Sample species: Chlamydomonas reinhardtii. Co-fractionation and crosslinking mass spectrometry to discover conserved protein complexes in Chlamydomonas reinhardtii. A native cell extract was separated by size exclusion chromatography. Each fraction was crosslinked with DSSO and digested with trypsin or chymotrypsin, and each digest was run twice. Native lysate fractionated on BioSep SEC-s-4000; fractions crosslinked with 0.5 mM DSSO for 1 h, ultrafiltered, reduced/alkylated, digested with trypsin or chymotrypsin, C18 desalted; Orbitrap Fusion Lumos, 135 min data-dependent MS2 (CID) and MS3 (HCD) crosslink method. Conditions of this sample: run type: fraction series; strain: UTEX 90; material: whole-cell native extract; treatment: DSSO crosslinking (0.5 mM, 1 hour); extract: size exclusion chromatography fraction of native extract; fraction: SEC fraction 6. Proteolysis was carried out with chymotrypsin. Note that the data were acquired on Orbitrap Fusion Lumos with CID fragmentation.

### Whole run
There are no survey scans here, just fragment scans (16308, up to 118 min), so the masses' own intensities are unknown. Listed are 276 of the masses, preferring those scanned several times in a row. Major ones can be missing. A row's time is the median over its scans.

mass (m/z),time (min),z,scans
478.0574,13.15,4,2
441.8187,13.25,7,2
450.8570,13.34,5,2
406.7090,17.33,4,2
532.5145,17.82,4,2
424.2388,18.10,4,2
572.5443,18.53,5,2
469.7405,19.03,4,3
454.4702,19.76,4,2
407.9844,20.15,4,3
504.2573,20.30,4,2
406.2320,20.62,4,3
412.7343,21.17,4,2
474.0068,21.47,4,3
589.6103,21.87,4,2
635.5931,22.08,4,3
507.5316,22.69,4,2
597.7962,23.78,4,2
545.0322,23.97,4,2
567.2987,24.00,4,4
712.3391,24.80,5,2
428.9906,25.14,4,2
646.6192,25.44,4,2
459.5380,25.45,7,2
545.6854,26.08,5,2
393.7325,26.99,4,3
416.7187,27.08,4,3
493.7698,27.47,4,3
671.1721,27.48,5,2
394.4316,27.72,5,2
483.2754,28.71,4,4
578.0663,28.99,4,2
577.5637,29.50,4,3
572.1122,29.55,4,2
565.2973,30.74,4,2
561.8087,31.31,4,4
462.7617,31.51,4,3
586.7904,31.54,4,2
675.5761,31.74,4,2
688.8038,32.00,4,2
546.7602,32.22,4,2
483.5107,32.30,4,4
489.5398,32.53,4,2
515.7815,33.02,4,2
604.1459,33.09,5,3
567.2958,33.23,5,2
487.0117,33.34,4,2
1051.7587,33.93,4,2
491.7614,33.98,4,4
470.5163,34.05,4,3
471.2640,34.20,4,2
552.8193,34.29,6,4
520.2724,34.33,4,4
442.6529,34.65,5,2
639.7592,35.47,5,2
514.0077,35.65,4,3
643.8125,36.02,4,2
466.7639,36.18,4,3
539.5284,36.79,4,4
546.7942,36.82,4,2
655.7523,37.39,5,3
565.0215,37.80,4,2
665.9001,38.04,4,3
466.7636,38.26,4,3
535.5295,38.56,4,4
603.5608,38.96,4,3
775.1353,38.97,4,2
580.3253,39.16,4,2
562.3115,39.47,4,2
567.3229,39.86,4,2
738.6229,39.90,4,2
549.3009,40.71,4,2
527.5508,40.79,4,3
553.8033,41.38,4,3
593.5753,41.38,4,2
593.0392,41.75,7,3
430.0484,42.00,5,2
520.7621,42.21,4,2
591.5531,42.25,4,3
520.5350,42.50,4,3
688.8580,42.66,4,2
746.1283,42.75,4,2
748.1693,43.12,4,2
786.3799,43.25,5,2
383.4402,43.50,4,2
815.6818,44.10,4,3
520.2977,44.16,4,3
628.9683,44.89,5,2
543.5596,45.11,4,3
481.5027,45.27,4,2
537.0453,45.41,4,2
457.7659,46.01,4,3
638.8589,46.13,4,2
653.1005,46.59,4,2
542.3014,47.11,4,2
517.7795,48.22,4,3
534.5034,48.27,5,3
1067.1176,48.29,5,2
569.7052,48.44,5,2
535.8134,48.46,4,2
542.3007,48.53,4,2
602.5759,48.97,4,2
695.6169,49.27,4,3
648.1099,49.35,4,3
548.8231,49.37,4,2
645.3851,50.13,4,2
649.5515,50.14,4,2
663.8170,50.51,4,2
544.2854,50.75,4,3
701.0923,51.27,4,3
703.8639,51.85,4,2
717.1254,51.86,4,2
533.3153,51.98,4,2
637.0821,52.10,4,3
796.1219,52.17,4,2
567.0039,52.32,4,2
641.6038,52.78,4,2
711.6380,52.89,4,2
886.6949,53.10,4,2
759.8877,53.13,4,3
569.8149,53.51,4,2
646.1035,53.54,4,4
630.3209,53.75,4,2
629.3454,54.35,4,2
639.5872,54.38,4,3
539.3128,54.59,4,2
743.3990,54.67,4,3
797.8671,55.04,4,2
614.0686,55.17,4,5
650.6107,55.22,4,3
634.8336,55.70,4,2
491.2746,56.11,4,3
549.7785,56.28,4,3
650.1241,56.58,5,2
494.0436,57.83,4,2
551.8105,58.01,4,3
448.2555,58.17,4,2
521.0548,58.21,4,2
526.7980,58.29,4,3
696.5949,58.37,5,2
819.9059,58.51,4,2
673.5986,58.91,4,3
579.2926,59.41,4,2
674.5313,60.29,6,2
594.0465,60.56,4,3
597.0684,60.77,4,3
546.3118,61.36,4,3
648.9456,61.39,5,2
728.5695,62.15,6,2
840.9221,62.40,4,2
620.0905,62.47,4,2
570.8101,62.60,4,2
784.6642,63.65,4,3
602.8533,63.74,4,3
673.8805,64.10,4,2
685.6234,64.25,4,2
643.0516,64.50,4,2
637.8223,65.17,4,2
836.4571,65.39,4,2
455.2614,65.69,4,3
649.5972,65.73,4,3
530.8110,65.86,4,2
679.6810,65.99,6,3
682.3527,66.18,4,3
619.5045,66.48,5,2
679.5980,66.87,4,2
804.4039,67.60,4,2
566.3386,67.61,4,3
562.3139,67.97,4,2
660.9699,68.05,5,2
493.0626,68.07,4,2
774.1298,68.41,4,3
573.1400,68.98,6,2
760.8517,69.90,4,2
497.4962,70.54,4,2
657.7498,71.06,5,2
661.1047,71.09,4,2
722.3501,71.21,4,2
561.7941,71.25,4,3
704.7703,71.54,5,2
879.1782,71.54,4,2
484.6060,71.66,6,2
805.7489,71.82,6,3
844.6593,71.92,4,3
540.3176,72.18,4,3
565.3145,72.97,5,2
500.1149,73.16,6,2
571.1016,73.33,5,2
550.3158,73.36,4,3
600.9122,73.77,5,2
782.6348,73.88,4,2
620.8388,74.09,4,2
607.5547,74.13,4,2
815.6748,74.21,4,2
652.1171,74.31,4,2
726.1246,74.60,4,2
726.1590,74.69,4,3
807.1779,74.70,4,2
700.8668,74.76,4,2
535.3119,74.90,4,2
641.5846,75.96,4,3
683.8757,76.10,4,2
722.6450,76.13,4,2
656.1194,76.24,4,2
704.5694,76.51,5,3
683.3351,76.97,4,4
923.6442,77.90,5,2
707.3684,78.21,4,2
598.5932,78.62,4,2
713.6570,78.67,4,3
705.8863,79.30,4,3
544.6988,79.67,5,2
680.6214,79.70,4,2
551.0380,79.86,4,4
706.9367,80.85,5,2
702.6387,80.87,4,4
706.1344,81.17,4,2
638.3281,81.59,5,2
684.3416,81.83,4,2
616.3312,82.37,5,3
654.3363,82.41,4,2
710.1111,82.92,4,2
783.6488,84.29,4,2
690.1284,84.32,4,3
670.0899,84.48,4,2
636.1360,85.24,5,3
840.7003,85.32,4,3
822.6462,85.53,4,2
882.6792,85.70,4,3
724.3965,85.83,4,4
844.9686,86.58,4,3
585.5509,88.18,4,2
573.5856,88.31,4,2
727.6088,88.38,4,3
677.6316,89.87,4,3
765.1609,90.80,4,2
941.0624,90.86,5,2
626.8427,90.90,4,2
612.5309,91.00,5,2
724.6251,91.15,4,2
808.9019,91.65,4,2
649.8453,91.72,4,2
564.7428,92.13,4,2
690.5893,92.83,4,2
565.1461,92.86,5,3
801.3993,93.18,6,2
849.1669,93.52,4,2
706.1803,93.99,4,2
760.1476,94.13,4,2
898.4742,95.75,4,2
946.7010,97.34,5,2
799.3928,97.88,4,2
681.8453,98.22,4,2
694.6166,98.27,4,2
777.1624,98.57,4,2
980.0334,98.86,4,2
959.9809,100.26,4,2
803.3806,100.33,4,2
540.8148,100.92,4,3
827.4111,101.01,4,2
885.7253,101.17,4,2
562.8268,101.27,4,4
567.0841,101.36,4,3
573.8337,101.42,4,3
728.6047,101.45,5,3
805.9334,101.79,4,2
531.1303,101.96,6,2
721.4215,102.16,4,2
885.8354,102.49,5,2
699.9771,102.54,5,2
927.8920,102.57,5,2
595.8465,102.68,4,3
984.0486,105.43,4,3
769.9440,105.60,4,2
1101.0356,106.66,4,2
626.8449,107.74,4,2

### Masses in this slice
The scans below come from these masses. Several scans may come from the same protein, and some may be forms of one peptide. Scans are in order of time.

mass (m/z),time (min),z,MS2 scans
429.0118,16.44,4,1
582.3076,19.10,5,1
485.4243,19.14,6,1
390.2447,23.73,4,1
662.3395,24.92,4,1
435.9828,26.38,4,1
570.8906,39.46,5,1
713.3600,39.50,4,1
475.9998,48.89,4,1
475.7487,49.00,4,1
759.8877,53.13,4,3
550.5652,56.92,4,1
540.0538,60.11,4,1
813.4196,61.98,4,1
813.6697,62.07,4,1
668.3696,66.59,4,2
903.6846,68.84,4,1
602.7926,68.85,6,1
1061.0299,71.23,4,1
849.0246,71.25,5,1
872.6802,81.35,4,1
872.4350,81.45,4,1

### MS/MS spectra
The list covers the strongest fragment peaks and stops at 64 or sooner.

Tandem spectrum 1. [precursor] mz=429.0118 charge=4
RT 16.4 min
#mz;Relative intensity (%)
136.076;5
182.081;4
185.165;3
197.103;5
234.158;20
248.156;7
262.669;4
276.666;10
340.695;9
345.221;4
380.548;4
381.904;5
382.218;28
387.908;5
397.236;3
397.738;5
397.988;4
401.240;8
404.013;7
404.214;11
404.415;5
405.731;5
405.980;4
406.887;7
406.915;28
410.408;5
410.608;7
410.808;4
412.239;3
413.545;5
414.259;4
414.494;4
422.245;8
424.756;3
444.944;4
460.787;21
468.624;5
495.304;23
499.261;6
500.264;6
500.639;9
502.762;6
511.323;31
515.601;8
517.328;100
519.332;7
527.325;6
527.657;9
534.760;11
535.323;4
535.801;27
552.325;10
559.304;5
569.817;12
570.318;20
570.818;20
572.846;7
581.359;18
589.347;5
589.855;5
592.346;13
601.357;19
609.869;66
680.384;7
Explained peaks: 517.33 (y(8)^2); 609.87 (y(10)^2); 511.32 (b(14)^3); 382.22 (b(4)); 406.92 (y(10)^3); 495.30 (b(5)); 460.79 (y(7)^2); 601.36 (y(10)-17^2); 581.36 (y(9)^2); 276.67 (b(6)^2); 552.33 (b(6)); 500.64 (y(13)^3); 340.70 (b(7)^2); 248.16 (b(5)^2); 572.85 (y(9)-17^2); 680.38 (b(7)); 589.86 (b(11)^2); 468.62 (b(13)^3); 387.91 (y(9)^3); 197.10 (b(2)-17); 136.08 (imm Y); 535.32 (y(4)); 182.08 (y(1)); 345.22 (y(8)^3); 397.24 (b(8)^2); 424.76 (precursor-17^4)
Assignment: GRPALGQLTRKPKKY [very high, 99%]

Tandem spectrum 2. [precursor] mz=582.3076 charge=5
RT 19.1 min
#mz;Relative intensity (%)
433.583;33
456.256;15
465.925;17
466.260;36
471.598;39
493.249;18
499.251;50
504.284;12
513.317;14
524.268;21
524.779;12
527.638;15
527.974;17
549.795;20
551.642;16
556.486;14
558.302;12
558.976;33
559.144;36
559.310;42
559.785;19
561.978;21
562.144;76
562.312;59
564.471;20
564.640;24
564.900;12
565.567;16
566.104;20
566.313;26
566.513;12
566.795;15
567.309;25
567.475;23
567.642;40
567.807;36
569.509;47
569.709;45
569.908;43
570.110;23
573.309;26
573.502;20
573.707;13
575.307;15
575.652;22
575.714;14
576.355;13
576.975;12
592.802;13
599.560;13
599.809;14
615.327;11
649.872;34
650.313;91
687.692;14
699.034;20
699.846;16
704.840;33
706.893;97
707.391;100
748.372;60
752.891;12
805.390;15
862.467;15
Explained peaks: 707.39 (b(13)^2 M+1); 706.89 (b(13)^2); 650.31 (y(13)^2); 748.37 (y(15)^2); 499.25 (y(15)^3); 569.51 (precursor-64^5); 569.71 (precursor-64^5 M+1); 569.91 (precursor-64^5 M+2); 471.60 (b(13)^3); 649.87 (b(12)^2); 433.58 (b(12)^3); 570.11 (precursor-64^5 M+3); 524.27 (y(11)^2); 699.03 (b(19)^3); 699.85 (y(14)^2); 805.39 (y(16)^2); 862.47 (b(16)^2); 513.32 (y(5)); 576.36 (b(11)^2); 592.80 (y(12)^2)
Assignment: LGKRPTVRGSVM[Oxidation]NPVDHPHGGGEGRAPI [high, 90%]

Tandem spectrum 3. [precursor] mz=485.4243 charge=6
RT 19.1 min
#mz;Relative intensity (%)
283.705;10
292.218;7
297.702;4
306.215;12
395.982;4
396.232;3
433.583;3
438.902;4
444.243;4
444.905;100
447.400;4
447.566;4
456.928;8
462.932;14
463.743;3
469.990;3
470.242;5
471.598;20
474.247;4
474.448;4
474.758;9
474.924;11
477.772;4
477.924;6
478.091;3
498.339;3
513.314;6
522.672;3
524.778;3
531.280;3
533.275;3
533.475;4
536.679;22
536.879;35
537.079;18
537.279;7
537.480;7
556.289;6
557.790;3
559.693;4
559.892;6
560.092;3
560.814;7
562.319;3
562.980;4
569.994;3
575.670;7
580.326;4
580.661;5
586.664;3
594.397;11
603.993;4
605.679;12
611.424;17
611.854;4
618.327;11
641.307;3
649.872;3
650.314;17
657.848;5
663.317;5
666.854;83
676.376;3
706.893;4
Explained peaks: 471.60 (b(13)^3); 650.31 (y(13)^2); 474.92 (precursor-64^6 M+1); 474.76 (precursor-64^6); 513.31 (y(5)); 706.89 (b(13)^2); 649.87 (b(12)^2); 433.58 (b(12)^3); 641.31 (y(13)-18^2)
Assignment: LGKRPTVRGSVM[Oxidation]NPVDHPHGGGEGRAPI [low, 40%] or anything else [low, 60%]

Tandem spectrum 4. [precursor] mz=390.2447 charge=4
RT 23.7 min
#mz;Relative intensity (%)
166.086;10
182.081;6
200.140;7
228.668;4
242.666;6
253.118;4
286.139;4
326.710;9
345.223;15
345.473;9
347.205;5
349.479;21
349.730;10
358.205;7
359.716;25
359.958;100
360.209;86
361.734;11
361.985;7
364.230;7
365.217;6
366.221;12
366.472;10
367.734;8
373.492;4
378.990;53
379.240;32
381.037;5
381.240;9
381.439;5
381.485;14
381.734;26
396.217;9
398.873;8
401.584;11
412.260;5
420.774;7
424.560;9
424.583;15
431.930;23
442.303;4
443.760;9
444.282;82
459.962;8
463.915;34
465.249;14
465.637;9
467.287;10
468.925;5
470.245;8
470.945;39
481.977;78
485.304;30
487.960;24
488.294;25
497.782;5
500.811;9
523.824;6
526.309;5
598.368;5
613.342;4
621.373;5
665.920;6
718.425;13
Explained peaks: 444.28 (y(11)^3); 481.98 (y(12)^3); 359.72 (y(6)^2); 718.43 (y(6)); 361.73 (y(12)^4); 401.58 (y(10)^3); 200.14 (a(2)); 361.99 (y(12)^4 M+1); 420.77 (b(7)^2); 665.92 (y(11)^2); 182.08 (y(1)); 523.82 (y(9)^2); 412.26 (b(7)-17^2); 621.37 (y(5))
Assignment: NLKRISKPGLRIY [very high, 99%]

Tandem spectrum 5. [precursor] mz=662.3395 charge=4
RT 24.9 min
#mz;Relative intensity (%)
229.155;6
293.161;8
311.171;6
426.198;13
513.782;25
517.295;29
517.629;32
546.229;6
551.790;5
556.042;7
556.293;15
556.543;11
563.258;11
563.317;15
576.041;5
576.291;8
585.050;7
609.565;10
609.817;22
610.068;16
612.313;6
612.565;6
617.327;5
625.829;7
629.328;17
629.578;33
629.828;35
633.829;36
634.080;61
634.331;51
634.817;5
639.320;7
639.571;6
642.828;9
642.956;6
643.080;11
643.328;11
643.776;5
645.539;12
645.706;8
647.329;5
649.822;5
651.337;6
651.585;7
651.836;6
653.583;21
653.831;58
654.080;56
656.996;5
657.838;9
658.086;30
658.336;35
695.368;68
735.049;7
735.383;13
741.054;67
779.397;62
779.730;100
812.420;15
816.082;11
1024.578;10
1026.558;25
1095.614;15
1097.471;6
Explained peaks: 779.73 (y(22)^3 M+1); 695.37 (y(20)^3); 741.05 (y(21)^3); 779.40 (y(22)^3); 634.08 (y(24)^4 M+1); 634.33 (y(24)^4 M+2); 633.83 (y(24)^4); 658.34 (precursor-17^4 M+1); 517.63 (y(14)^3 M+1); 658.09 (precursor-17^4); 517.30 (y(14)^3); 609.82 (y(23)^4 M+1); 610.07 (y(23)^4 M+2); 812.42 (y(23)^3); 426.20 (b(4)); 563.26 (b(5)); 609.57 (y(23)^4); 657.84 (precursor-18^4); 293.16 (b(3)-18); 1097.47 (b(11)); 546.23 (b(5)-17); 311.17 (b(3)); 617.33 (y(18)^3)
Assignment: NPVDHPHGGGEGRAPIGRSRPVTPW [high, 85%] or anything else [very low, 15%]

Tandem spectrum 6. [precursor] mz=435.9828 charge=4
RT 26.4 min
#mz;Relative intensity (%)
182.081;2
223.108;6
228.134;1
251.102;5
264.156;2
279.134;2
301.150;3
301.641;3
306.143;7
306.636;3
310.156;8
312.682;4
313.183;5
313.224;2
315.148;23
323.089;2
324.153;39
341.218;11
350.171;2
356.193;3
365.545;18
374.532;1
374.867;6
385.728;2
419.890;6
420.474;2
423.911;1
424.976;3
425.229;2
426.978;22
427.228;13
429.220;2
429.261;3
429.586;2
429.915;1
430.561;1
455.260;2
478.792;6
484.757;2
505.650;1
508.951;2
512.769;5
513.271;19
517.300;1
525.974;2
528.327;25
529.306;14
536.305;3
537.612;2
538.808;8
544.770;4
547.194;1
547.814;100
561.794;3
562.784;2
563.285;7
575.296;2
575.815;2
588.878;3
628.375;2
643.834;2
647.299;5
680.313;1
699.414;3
Explained peaks: 547.81 (y(10)^2); 324.15 (b(6)^2); 315.15 (b(6)-18^2); 365.55 (y(10)^3); 538.81 (y(10)-18^2); 647.30 (b(6)); 356.19 (y(3)); 508.95 (y(14)^3); 643.83 (b(12)^2); 455.26 (y(4)); 313.22 (int(KAL)); 228.13 (y(4)^2)
Assignment: TDKNSTPEKALTVSLH [moderate, 75%] or anything else [very low, 25%]

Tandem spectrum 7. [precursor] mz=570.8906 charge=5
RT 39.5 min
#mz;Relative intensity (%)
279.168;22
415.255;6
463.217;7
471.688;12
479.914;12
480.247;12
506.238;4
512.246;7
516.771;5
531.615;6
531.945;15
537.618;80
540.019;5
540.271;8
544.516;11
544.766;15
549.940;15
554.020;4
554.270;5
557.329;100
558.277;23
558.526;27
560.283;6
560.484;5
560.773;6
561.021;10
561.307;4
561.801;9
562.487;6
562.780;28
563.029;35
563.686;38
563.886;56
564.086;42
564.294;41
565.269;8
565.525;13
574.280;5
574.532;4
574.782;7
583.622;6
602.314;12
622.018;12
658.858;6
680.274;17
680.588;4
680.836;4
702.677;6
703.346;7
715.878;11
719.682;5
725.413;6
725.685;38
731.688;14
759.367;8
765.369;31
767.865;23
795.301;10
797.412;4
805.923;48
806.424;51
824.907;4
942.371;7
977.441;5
Explained peaks: 557.33 (y(5)); 765.37 (b(21)^3); 767.87 (b(14)^2); 279.17 (y(5)^2); 549.94 (b(15)^3); 731.69 (b(20)^3); 602.31 (y(11)^2); 703.35 (b(13)^2); 512.25 (b(14)^3); 702.68 (b(19)^3); 583.62 (b(16)^3); 658.86 (y(12)^2)
Assignment: TPGTRNRSVSDFSELTDKNSTPEKAL [high, 90%]

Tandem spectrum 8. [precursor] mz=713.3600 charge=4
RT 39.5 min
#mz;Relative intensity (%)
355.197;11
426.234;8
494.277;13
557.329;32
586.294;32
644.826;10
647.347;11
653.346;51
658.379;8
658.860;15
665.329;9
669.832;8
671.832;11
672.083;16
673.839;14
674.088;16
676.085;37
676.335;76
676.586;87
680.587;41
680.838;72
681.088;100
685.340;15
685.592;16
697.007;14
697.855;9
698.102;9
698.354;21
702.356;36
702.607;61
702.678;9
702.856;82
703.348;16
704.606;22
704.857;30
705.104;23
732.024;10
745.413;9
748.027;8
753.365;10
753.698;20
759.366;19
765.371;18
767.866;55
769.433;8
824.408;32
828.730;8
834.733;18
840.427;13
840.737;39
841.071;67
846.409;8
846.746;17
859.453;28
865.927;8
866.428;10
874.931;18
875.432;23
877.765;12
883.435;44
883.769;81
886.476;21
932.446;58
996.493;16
The same neutral mass as scan 7, in a different charge state and at about the same time. Recurring here: scan 7's b(13)^2, b(14)^2, b(19)^3, b(21)^3, y(5) and y(12)^2.
Explained peaks: 883.77 (b(24)^3 M+1); 841.07 (b(23)^3 M+1); 932.45 (b(17)^2); 767.87 (b(14)^2); 883.44 (b(24)^3); 840.74 (b(23)^3); 557.33 (y(5)); 586.29 (b(11)^2); 824.41 (b(15)^2); 859.45 (y(8)); 875.43 (b(16)^2 M+1); 765.37 (b(21)^3); 874.93 (b(16)^2); 703.35 (b(13)^2); 996.49 (b(18)^2); 658.86 (y(12)^2); 494.28 (y(9)^2); 840.43 (y(15)^2); 355.20 (int(PEK)); 866.43 (b(16)-18^2 M+1); 702.68 (b(19)^3); 745.41 (y(7)); 865.93 (b(16)-18^2); 426.23 (int(PEKA)); 658.38 (y(6))
Assignment: TPGTRNRSVSDFSELTDKNSTPEKAL [high, 90%]

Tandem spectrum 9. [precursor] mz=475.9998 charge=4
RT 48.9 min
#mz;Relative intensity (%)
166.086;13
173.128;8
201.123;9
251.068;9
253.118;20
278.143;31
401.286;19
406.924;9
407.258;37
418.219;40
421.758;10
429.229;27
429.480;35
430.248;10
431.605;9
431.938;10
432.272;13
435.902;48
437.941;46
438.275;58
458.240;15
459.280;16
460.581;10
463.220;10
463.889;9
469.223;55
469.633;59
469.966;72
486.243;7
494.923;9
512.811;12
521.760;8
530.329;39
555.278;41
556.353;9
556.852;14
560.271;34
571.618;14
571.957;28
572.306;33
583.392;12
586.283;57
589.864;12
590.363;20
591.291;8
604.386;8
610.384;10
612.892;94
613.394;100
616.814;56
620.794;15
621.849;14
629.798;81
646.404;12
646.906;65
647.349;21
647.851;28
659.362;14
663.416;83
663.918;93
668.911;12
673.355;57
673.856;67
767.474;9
Explained peaks: 673.86 (b(11)^2 M+1); 673.36 (b(11)^2); 616.81 (b(10)^2); 555.28 (y(4)); 418.22 (y(3)); 560.27 (b(9)^2); 278.14 (y(4)^2); 494.92 (b(12)^3)
Assignment: GLARFREC[Carbamidomethyl]ELIHGRW isolated at M+1 [high, 90%]

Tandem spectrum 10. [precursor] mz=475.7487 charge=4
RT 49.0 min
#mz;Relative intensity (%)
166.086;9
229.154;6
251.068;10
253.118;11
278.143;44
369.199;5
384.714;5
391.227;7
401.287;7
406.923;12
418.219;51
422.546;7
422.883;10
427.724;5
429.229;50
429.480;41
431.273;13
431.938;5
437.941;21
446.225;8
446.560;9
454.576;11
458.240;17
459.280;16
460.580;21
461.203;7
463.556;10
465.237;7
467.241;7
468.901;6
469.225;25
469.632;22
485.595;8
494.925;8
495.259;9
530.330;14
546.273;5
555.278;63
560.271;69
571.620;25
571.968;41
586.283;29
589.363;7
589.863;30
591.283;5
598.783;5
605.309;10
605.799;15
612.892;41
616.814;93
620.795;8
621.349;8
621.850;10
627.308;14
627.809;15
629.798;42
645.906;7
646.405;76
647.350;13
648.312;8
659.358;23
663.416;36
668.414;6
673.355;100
Explained peaks: 673.36 (b(11)^2); 616.81 (b(10)^2); 560.27 (b(9)^2); 555.28 (y(4)); 418.22 (y(3)); 278.14 (y(4)^2); 495.26 (b(12)^3 M+1); 494.93 (b(12)^3); 391.23 (y(6)^2); 591.28 (y(9)-18^2)
Assignment: GLARFREC[Carbamidomethyl]ELIHGRW [high, 90%]

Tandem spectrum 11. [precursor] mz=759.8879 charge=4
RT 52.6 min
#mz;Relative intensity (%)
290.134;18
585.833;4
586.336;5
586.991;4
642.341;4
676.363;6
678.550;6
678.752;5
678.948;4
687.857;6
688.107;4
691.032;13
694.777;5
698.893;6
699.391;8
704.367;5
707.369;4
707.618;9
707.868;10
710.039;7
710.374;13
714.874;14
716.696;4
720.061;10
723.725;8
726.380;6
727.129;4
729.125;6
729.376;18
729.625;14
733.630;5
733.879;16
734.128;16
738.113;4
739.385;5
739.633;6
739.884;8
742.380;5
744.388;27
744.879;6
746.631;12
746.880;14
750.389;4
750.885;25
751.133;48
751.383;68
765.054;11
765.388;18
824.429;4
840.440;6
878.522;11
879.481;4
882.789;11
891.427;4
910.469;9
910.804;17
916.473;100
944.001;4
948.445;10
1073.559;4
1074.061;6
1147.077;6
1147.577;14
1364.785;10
Explained peaks: 916.47 (b(26)^3); 744.39 (y(7)); 290.13 (y(3)); 765.39 (b(22)^3 M+1); 1147.58 (b(22)^2 M+1); 765.05 (b(22)^3); 882.79 (b(25)^3); 948.45 (y(9)); 726.38 (y(7)-18); 1074.06 (y(21)^2); 1147.08 (b(22)^2); 891.43 (y(8)); 944.00 (b(18)^2); 879.48 (b(17)^2); 1073.56 (b(21)^2)
Assignment: FRSTPVSDGKQGVATLLETTGM[Oxidation]PKQTPSS [high, 90%]

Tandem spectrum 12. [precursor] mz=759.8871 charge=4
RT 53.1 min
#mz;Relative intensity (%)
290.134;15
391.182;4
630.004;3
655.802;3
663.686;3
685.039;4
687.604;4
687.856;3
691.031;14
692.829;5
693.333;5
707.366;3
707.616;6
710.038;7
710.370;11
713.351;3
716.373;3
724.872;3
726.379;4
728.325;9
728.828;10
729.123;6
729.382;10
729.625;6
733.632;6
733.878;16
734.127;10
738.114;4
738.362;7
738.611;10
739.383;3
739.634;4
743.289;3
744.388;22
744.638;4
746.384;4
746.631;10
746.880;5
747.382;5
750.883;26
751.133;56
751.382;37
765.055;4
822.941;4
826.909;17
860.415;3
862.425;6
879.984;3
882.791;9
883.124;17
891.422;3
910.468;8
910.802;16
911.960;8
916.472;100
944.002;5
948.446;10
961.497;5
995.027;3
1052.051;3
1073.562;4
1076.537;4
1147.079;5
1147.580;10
The same precursor as scan 11. Shared peaks include that scan's b(22)^2, b(22)^3, b(25)^3, b(26)^3, y(3), y(7), y(8) and y(9).
Explained peaks: 916.47 (b(26)^3); 744.39 (y(7)); 883.12 (b(25)^3 M+1); 290.13 (y(3)); 1147.58 (b(22)^2 M+1); 948.45 (y(9)); 882.79 (b(25)^3); 1147.08 (b(22)^2); 944.00 (b(18)^2); 822.94 (b(16)^2); 765.06 (b(22)^3); 726.38 (y(7)-18); 391.18 (y(4)); 1073.56 (b(21)^2); 707.37 (b(14)-17^2); 716.37 (y(21)^3); 891.42 (y(8))
Assignment: FRSTPVSDGKQGVATLLETTGM[Oxidation]PKQTPSS [high, 90%]

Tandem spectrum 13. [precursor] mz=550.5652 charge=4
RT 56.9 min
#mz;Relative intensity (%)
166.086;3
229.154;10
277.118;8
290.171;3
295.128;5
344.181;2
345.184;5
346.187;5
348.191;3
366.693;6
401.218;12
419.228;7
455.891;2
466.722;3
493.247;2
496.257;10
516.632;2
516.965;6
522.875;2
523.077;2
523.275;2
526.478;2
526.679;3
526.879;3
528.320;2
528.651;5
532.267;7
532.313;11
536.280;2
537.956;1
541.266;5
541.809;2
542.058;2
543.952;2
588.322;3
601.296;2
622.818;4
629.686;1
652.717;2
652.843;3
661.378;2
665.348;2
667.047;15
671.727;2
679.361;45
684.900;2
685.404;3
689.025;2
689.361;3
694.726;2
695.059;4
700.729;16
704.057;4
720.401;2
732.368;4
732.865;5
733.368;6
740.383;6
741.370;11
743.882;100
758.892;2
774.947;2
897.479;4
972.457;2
Explained peaks: 700.73 (y(17)^3); 667.05 (y(16)^3); 588.32 (y(9)^2); 652.84 (y(10)^2); 523.28 (y(8)-17^2)
Assignment: VTIRLPSKEIRLVSKNC[Carbamidomethyl]W [low, 60%] or anything else [low, 40%]

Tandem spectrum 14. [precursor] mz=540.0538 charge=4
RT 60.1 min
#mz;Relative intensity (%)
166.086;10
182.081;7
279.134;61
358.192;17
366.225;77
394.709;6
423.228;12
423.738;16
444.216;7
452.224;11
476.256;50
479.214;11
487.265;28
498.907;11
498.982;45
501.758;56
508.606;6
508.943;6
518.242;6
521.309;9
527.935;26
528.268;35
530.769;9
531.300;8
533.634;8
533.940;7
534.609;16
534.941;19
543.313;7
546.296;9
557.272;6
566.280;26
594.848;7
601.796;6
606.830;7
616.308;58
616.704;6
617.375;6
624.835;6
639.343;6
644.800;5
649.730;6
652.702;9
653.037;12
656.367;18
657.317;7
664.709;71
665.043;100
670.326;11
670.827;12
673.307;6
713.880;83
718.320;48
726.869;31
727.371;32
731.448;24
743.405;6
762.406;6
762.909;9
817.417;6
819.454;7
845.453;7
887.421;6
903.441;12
Explained peaks: 665.04 (b(20)^3 M+1); 713.88 (b(14)^2); 366.23 (y(7)^2); 664.71 (b(20)^3); 476.26 (b(14)^3); 731.45 (y(7)); 656.37 (b(13)^2); 423.74 (y(8)^2); 166.09 (y(1)); 521.31 (y(5)); 546.30 (b(16)^3); 762.91 (b(15)^2 M+1); 606.83 (b(12)^2); 762.41 (b(15)^2); 508.94 (b(15)^3 M+1); 508.61 (b(15)^3)
Assignment: NLVLKKDGGEASVDPLKAGVF [high, 90%]

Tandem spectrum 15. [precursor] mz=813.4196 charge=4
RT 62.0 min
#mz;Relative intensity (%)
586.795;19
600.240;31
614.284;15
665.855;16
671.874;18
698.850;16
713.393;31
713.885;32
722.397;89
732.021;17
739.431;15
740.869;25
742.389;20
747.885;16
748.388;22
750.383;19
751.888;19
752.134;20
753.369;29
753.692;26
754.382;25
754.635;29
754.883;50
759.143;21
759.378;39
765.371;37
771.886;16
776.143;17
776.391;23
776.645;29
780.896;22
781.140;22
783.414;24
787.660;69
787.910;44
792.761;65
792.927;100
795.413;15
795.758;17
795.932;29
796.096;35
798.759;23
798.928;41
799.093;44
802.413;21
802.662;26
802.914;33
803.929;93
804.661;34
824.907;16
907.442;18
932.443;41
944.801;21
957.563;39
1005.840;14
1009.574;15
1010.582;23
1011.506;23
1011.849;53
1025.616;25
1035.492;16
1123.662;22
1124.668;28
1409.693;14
Relative to scan 7, this peptide measures about 400.23 Da heavier. The peaks in common include scan 7's b(21)^3. Shifted by that mass, divided by the ion's charge: that scan's y(5) to 957.56 (y(9) here), y(11)^2 to 802.41 (y(15)^2 here).
Explained peaks: 1011.85 (b(28)^3 M+1); 932.44 (b(17)^2); 957.56 (y(9)); 765.37 (b(21)^3); 802.91 (y(15)^2 M+1); 783.41 (b(7)); 1011.51 (b(28)^3); 802.41 (y(15)^2); 944.80 (b(26)^3); 751.89 (y(14)^2)
Assignment: TPGTRNRSVSDFSELTDKNSTPEKALTVSL [low, 60%] or anything else [low, 40%]

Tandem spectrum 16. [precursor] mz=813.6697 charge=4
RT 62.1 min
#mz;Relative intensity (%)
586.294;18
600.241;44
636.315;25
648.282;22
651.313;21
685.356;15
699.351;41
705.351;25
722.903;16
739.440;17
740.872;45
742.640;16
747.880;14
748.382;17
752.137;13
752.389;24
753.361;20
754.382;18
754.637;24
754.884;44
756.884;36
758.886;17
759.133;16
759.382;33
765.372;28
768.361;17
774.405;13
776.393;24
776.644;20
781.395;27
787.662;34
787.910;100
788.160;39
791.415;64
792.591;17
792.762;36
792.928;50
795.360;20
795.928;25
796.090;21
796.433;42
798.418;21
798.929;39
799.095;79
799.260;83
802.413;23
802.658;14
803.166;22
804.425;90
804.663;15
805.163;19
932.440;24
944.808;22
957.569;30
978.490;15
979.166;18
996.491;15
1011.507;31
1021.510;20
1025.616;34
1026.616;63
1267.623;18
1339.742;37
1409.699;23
Explained peaks: 788.16 (y(29)^4); 1011.51 (b(28)^3); 957.57 (y(9)); 765.37 (b(21)^3); 932.44 (b(17)^2); 944.81 (b(26)^3); 651.31 (b(12)-17^2); 586.29 (b(11)^2); 978.49 (b(27)^3); 996.49 (b(18)^2)
Assignment: TPGTRNRSVSDFSELTDKNSTPEKALTVSL isolated at M+1 [low, 60%] or anything else [low, 40%]

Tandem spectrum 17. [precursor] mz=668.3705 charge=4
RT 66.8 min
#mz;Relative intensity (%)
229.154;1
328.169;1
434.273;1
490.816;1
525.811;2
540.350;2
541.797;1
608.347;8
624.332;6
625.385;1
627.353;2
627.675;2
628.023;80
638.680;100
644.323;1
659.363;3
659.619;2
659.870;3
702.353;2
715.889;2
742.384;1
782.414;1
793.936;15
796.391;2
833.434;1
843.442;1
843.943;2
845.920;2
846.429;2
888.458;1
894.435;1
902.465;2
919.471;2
Explained peaks: 796.39 (y(14)^2); 846.43 (y(15)^2 M+1); 702.35 (y(12)^2); 540.35 (b(11)^2); 627.35 (y(5)-17); 845.92 (y(15)^2); 902.47 (y(16)^2); 625.39 (b(13)-18^2); 742.38 (y(6)-17); 490.82 (b(10)^2); 434.27 (b(9)^2)
Assignment: RILGGTGIVIVSTPEGLM[Oxidation]TDREARL [low, 60%] or anything else [low, 40%]

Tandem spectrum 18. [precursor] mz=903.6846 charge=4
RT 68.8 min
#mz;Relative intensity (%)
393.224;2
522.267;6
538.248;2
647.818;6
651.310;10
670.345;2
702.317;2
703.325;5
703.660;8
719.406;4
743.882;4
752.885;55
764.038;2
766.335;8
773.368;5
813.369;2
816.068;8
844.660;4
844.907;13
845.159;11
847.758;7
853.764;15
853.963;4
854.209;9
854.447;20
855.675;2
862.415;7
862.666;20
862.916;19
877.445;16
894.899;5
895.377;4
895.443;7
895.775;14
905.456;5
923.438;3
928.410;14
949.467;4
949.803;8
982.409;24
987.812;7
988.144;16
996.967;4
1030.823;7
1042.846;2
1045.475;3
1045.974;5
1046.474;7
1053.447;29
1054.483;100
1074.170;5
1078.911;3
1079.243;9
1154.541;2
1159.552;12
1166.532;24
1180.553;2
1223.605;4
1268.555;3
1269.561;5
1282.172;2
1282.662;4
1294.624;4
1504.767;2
Explained peaks: 1054.48 (b(18)^2); 752.89 (y(13)^2); 1053.45 (y(9)); 1166.53 (y(10)); 982.41 (y(8)); 988.14 (b(26)^3 M+1); 877.45 (b(23)^3); 853.76 (b(22)^3); 895.78 (y(23)^3 M+1); 928.41 (b(8)); 1159.55 (b(20)^2); 651.31 (y(5)); 949.80 (b(25)^3 M+1); 816.07 (b(21)^3); 703.66 (b(18)^3 M+1); 766.34 (y(6)); 1046.47 (b(18)-17^2 M+1); 1030.82 (b(27)^3); 987.81 (b(26)^3); 895.44 (y(23)^3); 647.82 (y(11)^2); 522.27 (y(4)); 703.33 (b(18)^3); 773.37 (b(20)^3); 1045.97 (b(18)-17^2); 1294.62 (y(11)); 996.97 (b(17)^2); 743.88 (y(13)-18^2); 949.47 (b(25)^3); 895.38 (y(7)); 1223.61 (b(21)^2); 1045.48 (b(18)-18^2); 923.44 (b(16)^2); 1504.77 (y(13)); 393.22 (y(3)); 702.32 (b(6))
Assignment: RNSETNPEKRC[Carbamidomethyl]YPGGVFDPLKLASEDEERAF [high, 90%]

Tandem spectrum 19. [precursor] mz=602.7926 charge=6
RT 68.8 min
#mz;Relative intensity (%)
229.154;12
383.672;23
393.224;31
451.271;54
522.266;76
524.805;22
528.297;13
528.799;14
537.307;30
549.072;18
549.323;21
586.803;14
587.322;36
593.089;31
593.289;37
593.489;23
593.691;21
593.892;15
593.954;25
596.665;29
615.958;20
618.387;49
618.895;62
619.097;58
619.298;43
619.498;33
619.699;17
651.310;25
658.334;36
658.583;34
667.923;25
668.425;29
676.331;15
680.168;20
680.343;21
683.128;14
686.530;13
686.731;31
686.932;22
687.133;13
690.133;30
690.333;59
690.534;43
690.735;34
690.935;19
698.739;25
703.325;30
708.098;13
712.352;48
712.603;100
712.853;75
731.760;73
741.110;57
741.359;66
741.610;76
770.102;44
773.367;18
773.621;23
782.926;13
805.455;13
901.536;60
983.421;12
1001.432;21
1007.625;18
Same neutral mass as scan 18, in a different charge state and at about the same time. Recurring here: that scan's b(18)^3, b(20)^3, y(3), y(4) and y(5).
Explained peaks: 522.27 (y(4)); 393.22 (y(3)); 703.33 (b(18)^3); 651.31 (y(5)); 383.67 (y(6)^2); 615.96 (b(16)^3); 773.37 (b(20)^3)
Assignment: RNSETNPEKRC[Carbamidomethyl]YPGGVFDPLKLASEDEERAF [low, 60%] or anything else [low, 40%]

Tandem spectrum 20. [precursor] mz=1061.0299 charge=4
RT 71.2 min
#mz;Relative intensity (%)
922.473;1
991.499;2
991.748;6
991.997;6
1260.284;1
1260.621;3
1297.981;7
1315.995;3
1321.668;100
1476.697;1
Explained peaks: 1321.67 (b(38)^3); 1297.98 (b(37)^3); 1260.62 (b(36)^3 M+1); 922.47 (b(27)^3); 1476.70 (y(13)); 1260.28 (b(36)^3)
Assignment: VVIGVDENDQNAAKNNKGSVEAIVQATPDEVSSENRLAPY [low, 60%] or anything else [low, 40%]

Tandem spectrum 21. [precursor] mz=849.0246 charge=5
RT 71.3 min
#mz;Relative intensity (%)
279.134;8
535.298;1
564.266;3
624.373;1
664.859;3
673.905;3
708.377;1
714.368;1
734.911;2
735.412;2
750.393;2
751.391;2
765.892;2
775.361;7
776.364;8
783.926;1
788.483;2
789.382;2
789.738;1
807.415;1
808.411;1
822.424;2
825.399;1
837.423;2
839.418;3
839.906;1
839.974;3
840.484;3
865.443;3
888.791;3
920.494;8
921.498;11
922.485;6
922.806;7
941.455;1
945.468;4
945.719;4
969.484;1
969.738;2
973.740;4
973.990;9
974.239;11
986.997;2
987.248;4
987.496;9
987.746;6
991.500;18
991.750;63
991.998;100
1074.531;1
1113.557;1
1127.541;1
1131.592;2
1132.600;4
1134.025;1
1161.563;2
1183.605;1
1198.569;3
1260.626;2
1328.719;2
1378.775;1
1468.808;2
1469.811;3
Explained peaks: 279.13 (y(2)); 922.49 (b(27)^3); 888.79 (b(26)^3); 822.42 (b(24)^3); 789.38 (y(14)^2); 808.41 (b(8)-18); 941.46 (b(9)); 1183.61 (b(23)^2)
Assignment: VVIGVDENDQNAAKNNKGSVEAIVQATPDEVSSENRLAPY [low, 60%] or anything else [low, 40%]

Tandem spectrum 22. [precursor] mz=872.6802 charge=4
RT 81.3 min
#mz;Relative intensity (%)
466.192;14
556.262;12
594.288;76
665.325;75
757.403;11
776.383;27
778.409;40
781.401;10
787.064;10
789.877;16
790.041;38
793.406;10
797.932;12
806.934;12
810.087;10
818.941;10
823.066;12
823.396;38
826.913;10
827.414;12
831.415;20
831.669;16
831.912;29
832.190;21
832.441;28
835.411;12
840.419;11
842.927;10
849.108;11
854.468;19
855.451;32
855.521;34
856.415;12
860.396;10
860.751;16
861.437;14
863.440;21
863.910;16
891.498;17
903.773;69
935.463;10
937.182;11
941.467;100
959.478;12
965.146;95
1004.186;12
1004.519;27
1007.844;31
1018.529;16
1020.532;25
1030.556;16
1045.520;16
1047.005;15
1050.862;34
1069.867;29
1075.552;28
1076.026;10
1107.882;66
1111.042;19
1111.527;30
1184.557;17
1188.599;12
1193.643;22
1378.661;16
Explained peaks: 941.47 (b(28)^3); 965.15 (b(29)^3); 594.29 (y(5)); 665.33 (y(6)); 903.77 (b(27)^3); 1107.88 (b(33)^3); 778.41 (y(7)); 823.40 (b(25)^3 M+1); 790.04 (b(24)^3); 1050.86 (b(31)^3); 1007.84 (b(30)^3); 1111.53 (b(10)); 1069.87 (b(32)^3); 1020.53 (y(9)); 1111.04 (b(23)^2); 891.50 (y(8)); 1184.56 (b(24)^2); 1047.01 (b(21)^2); 466.19 (y(4)); 1188.60 (y(24)^2); 556.26 (b(10)^2); 823.07 (b(25)^3); 840.42 (y(32)^4)
Assignment: GAEVHNVEFQPGSGGQLARSAGAM[Oxidation]VEILAKEGNF isolated at M+1 [high, 90%]

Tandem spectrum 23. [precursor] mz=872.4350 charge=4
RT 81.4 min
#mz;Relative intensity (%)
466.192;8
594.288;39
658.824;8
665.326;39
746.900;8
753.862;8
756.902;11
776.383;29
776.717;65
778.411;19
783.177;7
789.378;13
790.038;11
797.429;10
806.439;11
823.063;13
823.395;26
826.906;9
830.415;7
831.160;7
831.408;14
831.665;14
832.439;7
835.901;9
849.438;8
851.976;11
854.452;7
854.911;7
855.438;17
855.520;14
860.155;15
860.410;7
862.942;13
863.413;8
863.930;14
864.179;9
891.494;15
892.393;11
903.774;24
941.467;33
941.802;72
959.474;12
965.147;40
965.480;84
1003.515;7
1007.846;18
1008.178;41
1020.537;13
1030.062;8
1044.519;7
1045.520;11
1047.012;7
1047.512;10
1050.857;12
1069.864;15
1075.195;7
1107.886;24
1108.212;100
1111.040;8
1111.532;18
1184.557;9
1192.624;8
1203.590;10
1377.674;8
Explained peaks: 965.48 (b(29)^3 M+1); 941.80 (b(28)^3 M+1); 1008.18 (b(30)^3 M+1); 965.15 (b(29)^3); 594.29 (y(5)); 665.33 (y(6)); 941.47 (b(28)^3); 823.40 (b(25)^3 M+1); 1107.89 (b(33)^3); 903.77 (b(27)^3); 778.41 (y(7)); 1111.53 (b(23)^2 M+1); 1007.85 (b(30)^3); 891.49 (y(8)); 1069.86 (b(32)^3); 1020.54 (y(9)); 823.06 (b(25)^3); 1050.86 (b(31)^3); 790.04 (b(24)^3); 1047.51 (b(21)^2 M+1); 1184.56 (b(24)^2); 1377.67 (y(13)-17); 1111.04 (b(23)^2); 466.19 (y(4)); 1003.52 (y(9)-17); 1047.01 (b(21)^2)
Assignment: GAEVHNVEFQPGSGGQLARSAGAM[Oxidation]VEILAKEGNF [high, 90%]

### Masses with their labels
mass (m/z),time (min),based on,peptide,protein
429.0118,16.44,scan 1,GRPALGQLTRKPKKY,rpl2
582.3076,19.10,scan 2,LGKRPTVRGSVM[Oxidation]NPVDHPHGGGEGRAPI,rpl2
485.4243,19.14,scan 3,LGKRPTVRGSVM[Oxidation]NPVDHPHGGGEGRAPI (only a guess),"rpl2, if the peptide is right"
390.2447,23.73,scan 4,NLKRISKPGLRIY,rps8
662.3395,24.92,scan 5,NPVDHPHGGGEGRAPIGRSRPVTPW,rpl2
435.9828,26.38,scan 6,TDKNSTPEKALTVSLH (uncertain),"rpl2, if the peptide is right"
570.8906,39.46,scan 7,TPGTRNRSVSDFSELTDKNSTPEKAL,rpl2
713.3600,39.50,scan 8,TPGTRNRSVSDFSELTDKNSTPEKAL,rpl2
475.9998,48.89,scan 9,GLARFREC[Carbamidomethyl]ELIHGRW isolated at M+1,Lhcb4
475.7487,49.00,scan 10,GLARFREC[Carbamidomethyl]ELIHGRW,Lhcb4
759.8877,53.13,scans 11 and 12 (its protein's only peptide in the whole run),FRSTPVSDGKQGVATLLETTGM[Oxidation]PKQTPSS,Uncharacterized protein (A8ICT4) (rests on one peptide)
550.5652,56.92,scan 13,VTIRLPSKEIRLVSKNC[Carbamidomethyl]W (uncertain),"rpl2, if the peptide is right"
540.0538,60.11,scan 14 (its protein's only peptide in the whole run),NLVLKKDGGEASVDPLKAGVF,Fibrocystin-L (A0A2K3DKH4) (rests on one peptide)
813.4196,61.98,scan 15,TPGTRNRSVSDFSELTDKNSTPEKALTVSL (uncertain),"rpl2, if the peptide is right"
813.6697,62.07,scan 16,TPGTRNRSVSDFSELTDKNSTPEKALTVSL isolated at M+1 (uncertain),"rpl2, if the peptide is right"
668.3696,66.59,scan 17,RILGGTGIVIVSTPEGLM[Oxidation]TDREARL (uncertain),"rps8, if the peptide is right"
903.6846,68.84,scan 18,RNSETNPEKRC[Carbamidomethyl]YPGGVFDPLKLASEDEERAF,Lhcb4
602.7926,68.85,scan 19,RNSETNPEKRC[Carbamidomethyl]YPGGVFDPLKLASEDEERAF (uncertain),"Lhcb4, if the peptide is right"
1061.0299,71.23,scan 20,VVIGVDENDQNAAKNNKGSVEAIVQATPDEVSSENRLAPY (uncertain),"Lhcb4, if the peptide is right"
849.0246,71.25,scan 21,VVIGVDENDQNAAKNNKGSVEAIVQATPDEVSSENRLAPY (uncertain),"Lhcb4, if the peptide is right"
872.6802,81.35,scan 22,GAEVHNVEFQPGSGGQLARSAGAM[Oxidation]VEILAKEGNF isolated at M+1,rpl2
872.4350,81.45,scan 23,GAEVHNVEFQPGSGGQLARSAGAM[Oxidation]VEILAKEGNF,rpl2

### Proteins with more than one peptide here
- Scans 1, 2, 5, 7, 8, 22 and 23: 5 peptides of Large ribosomal subunit protein uL2c (rpl2, Q8HTL2). These scans cover residues 10-35, 140-173 and 216-267 of its 278 residues. Scans 3, 6, 13, 15 and 16 may belong here too.
- Scans 9, 10 and 18: 2 peptides of Chlorophyll a-b binding protein CP29 (Lhcb4, Q93WD2). These scans cover residues 129-143 and 202-232 of its 280 residues. Scans 19, 20 and 21 may belong here too.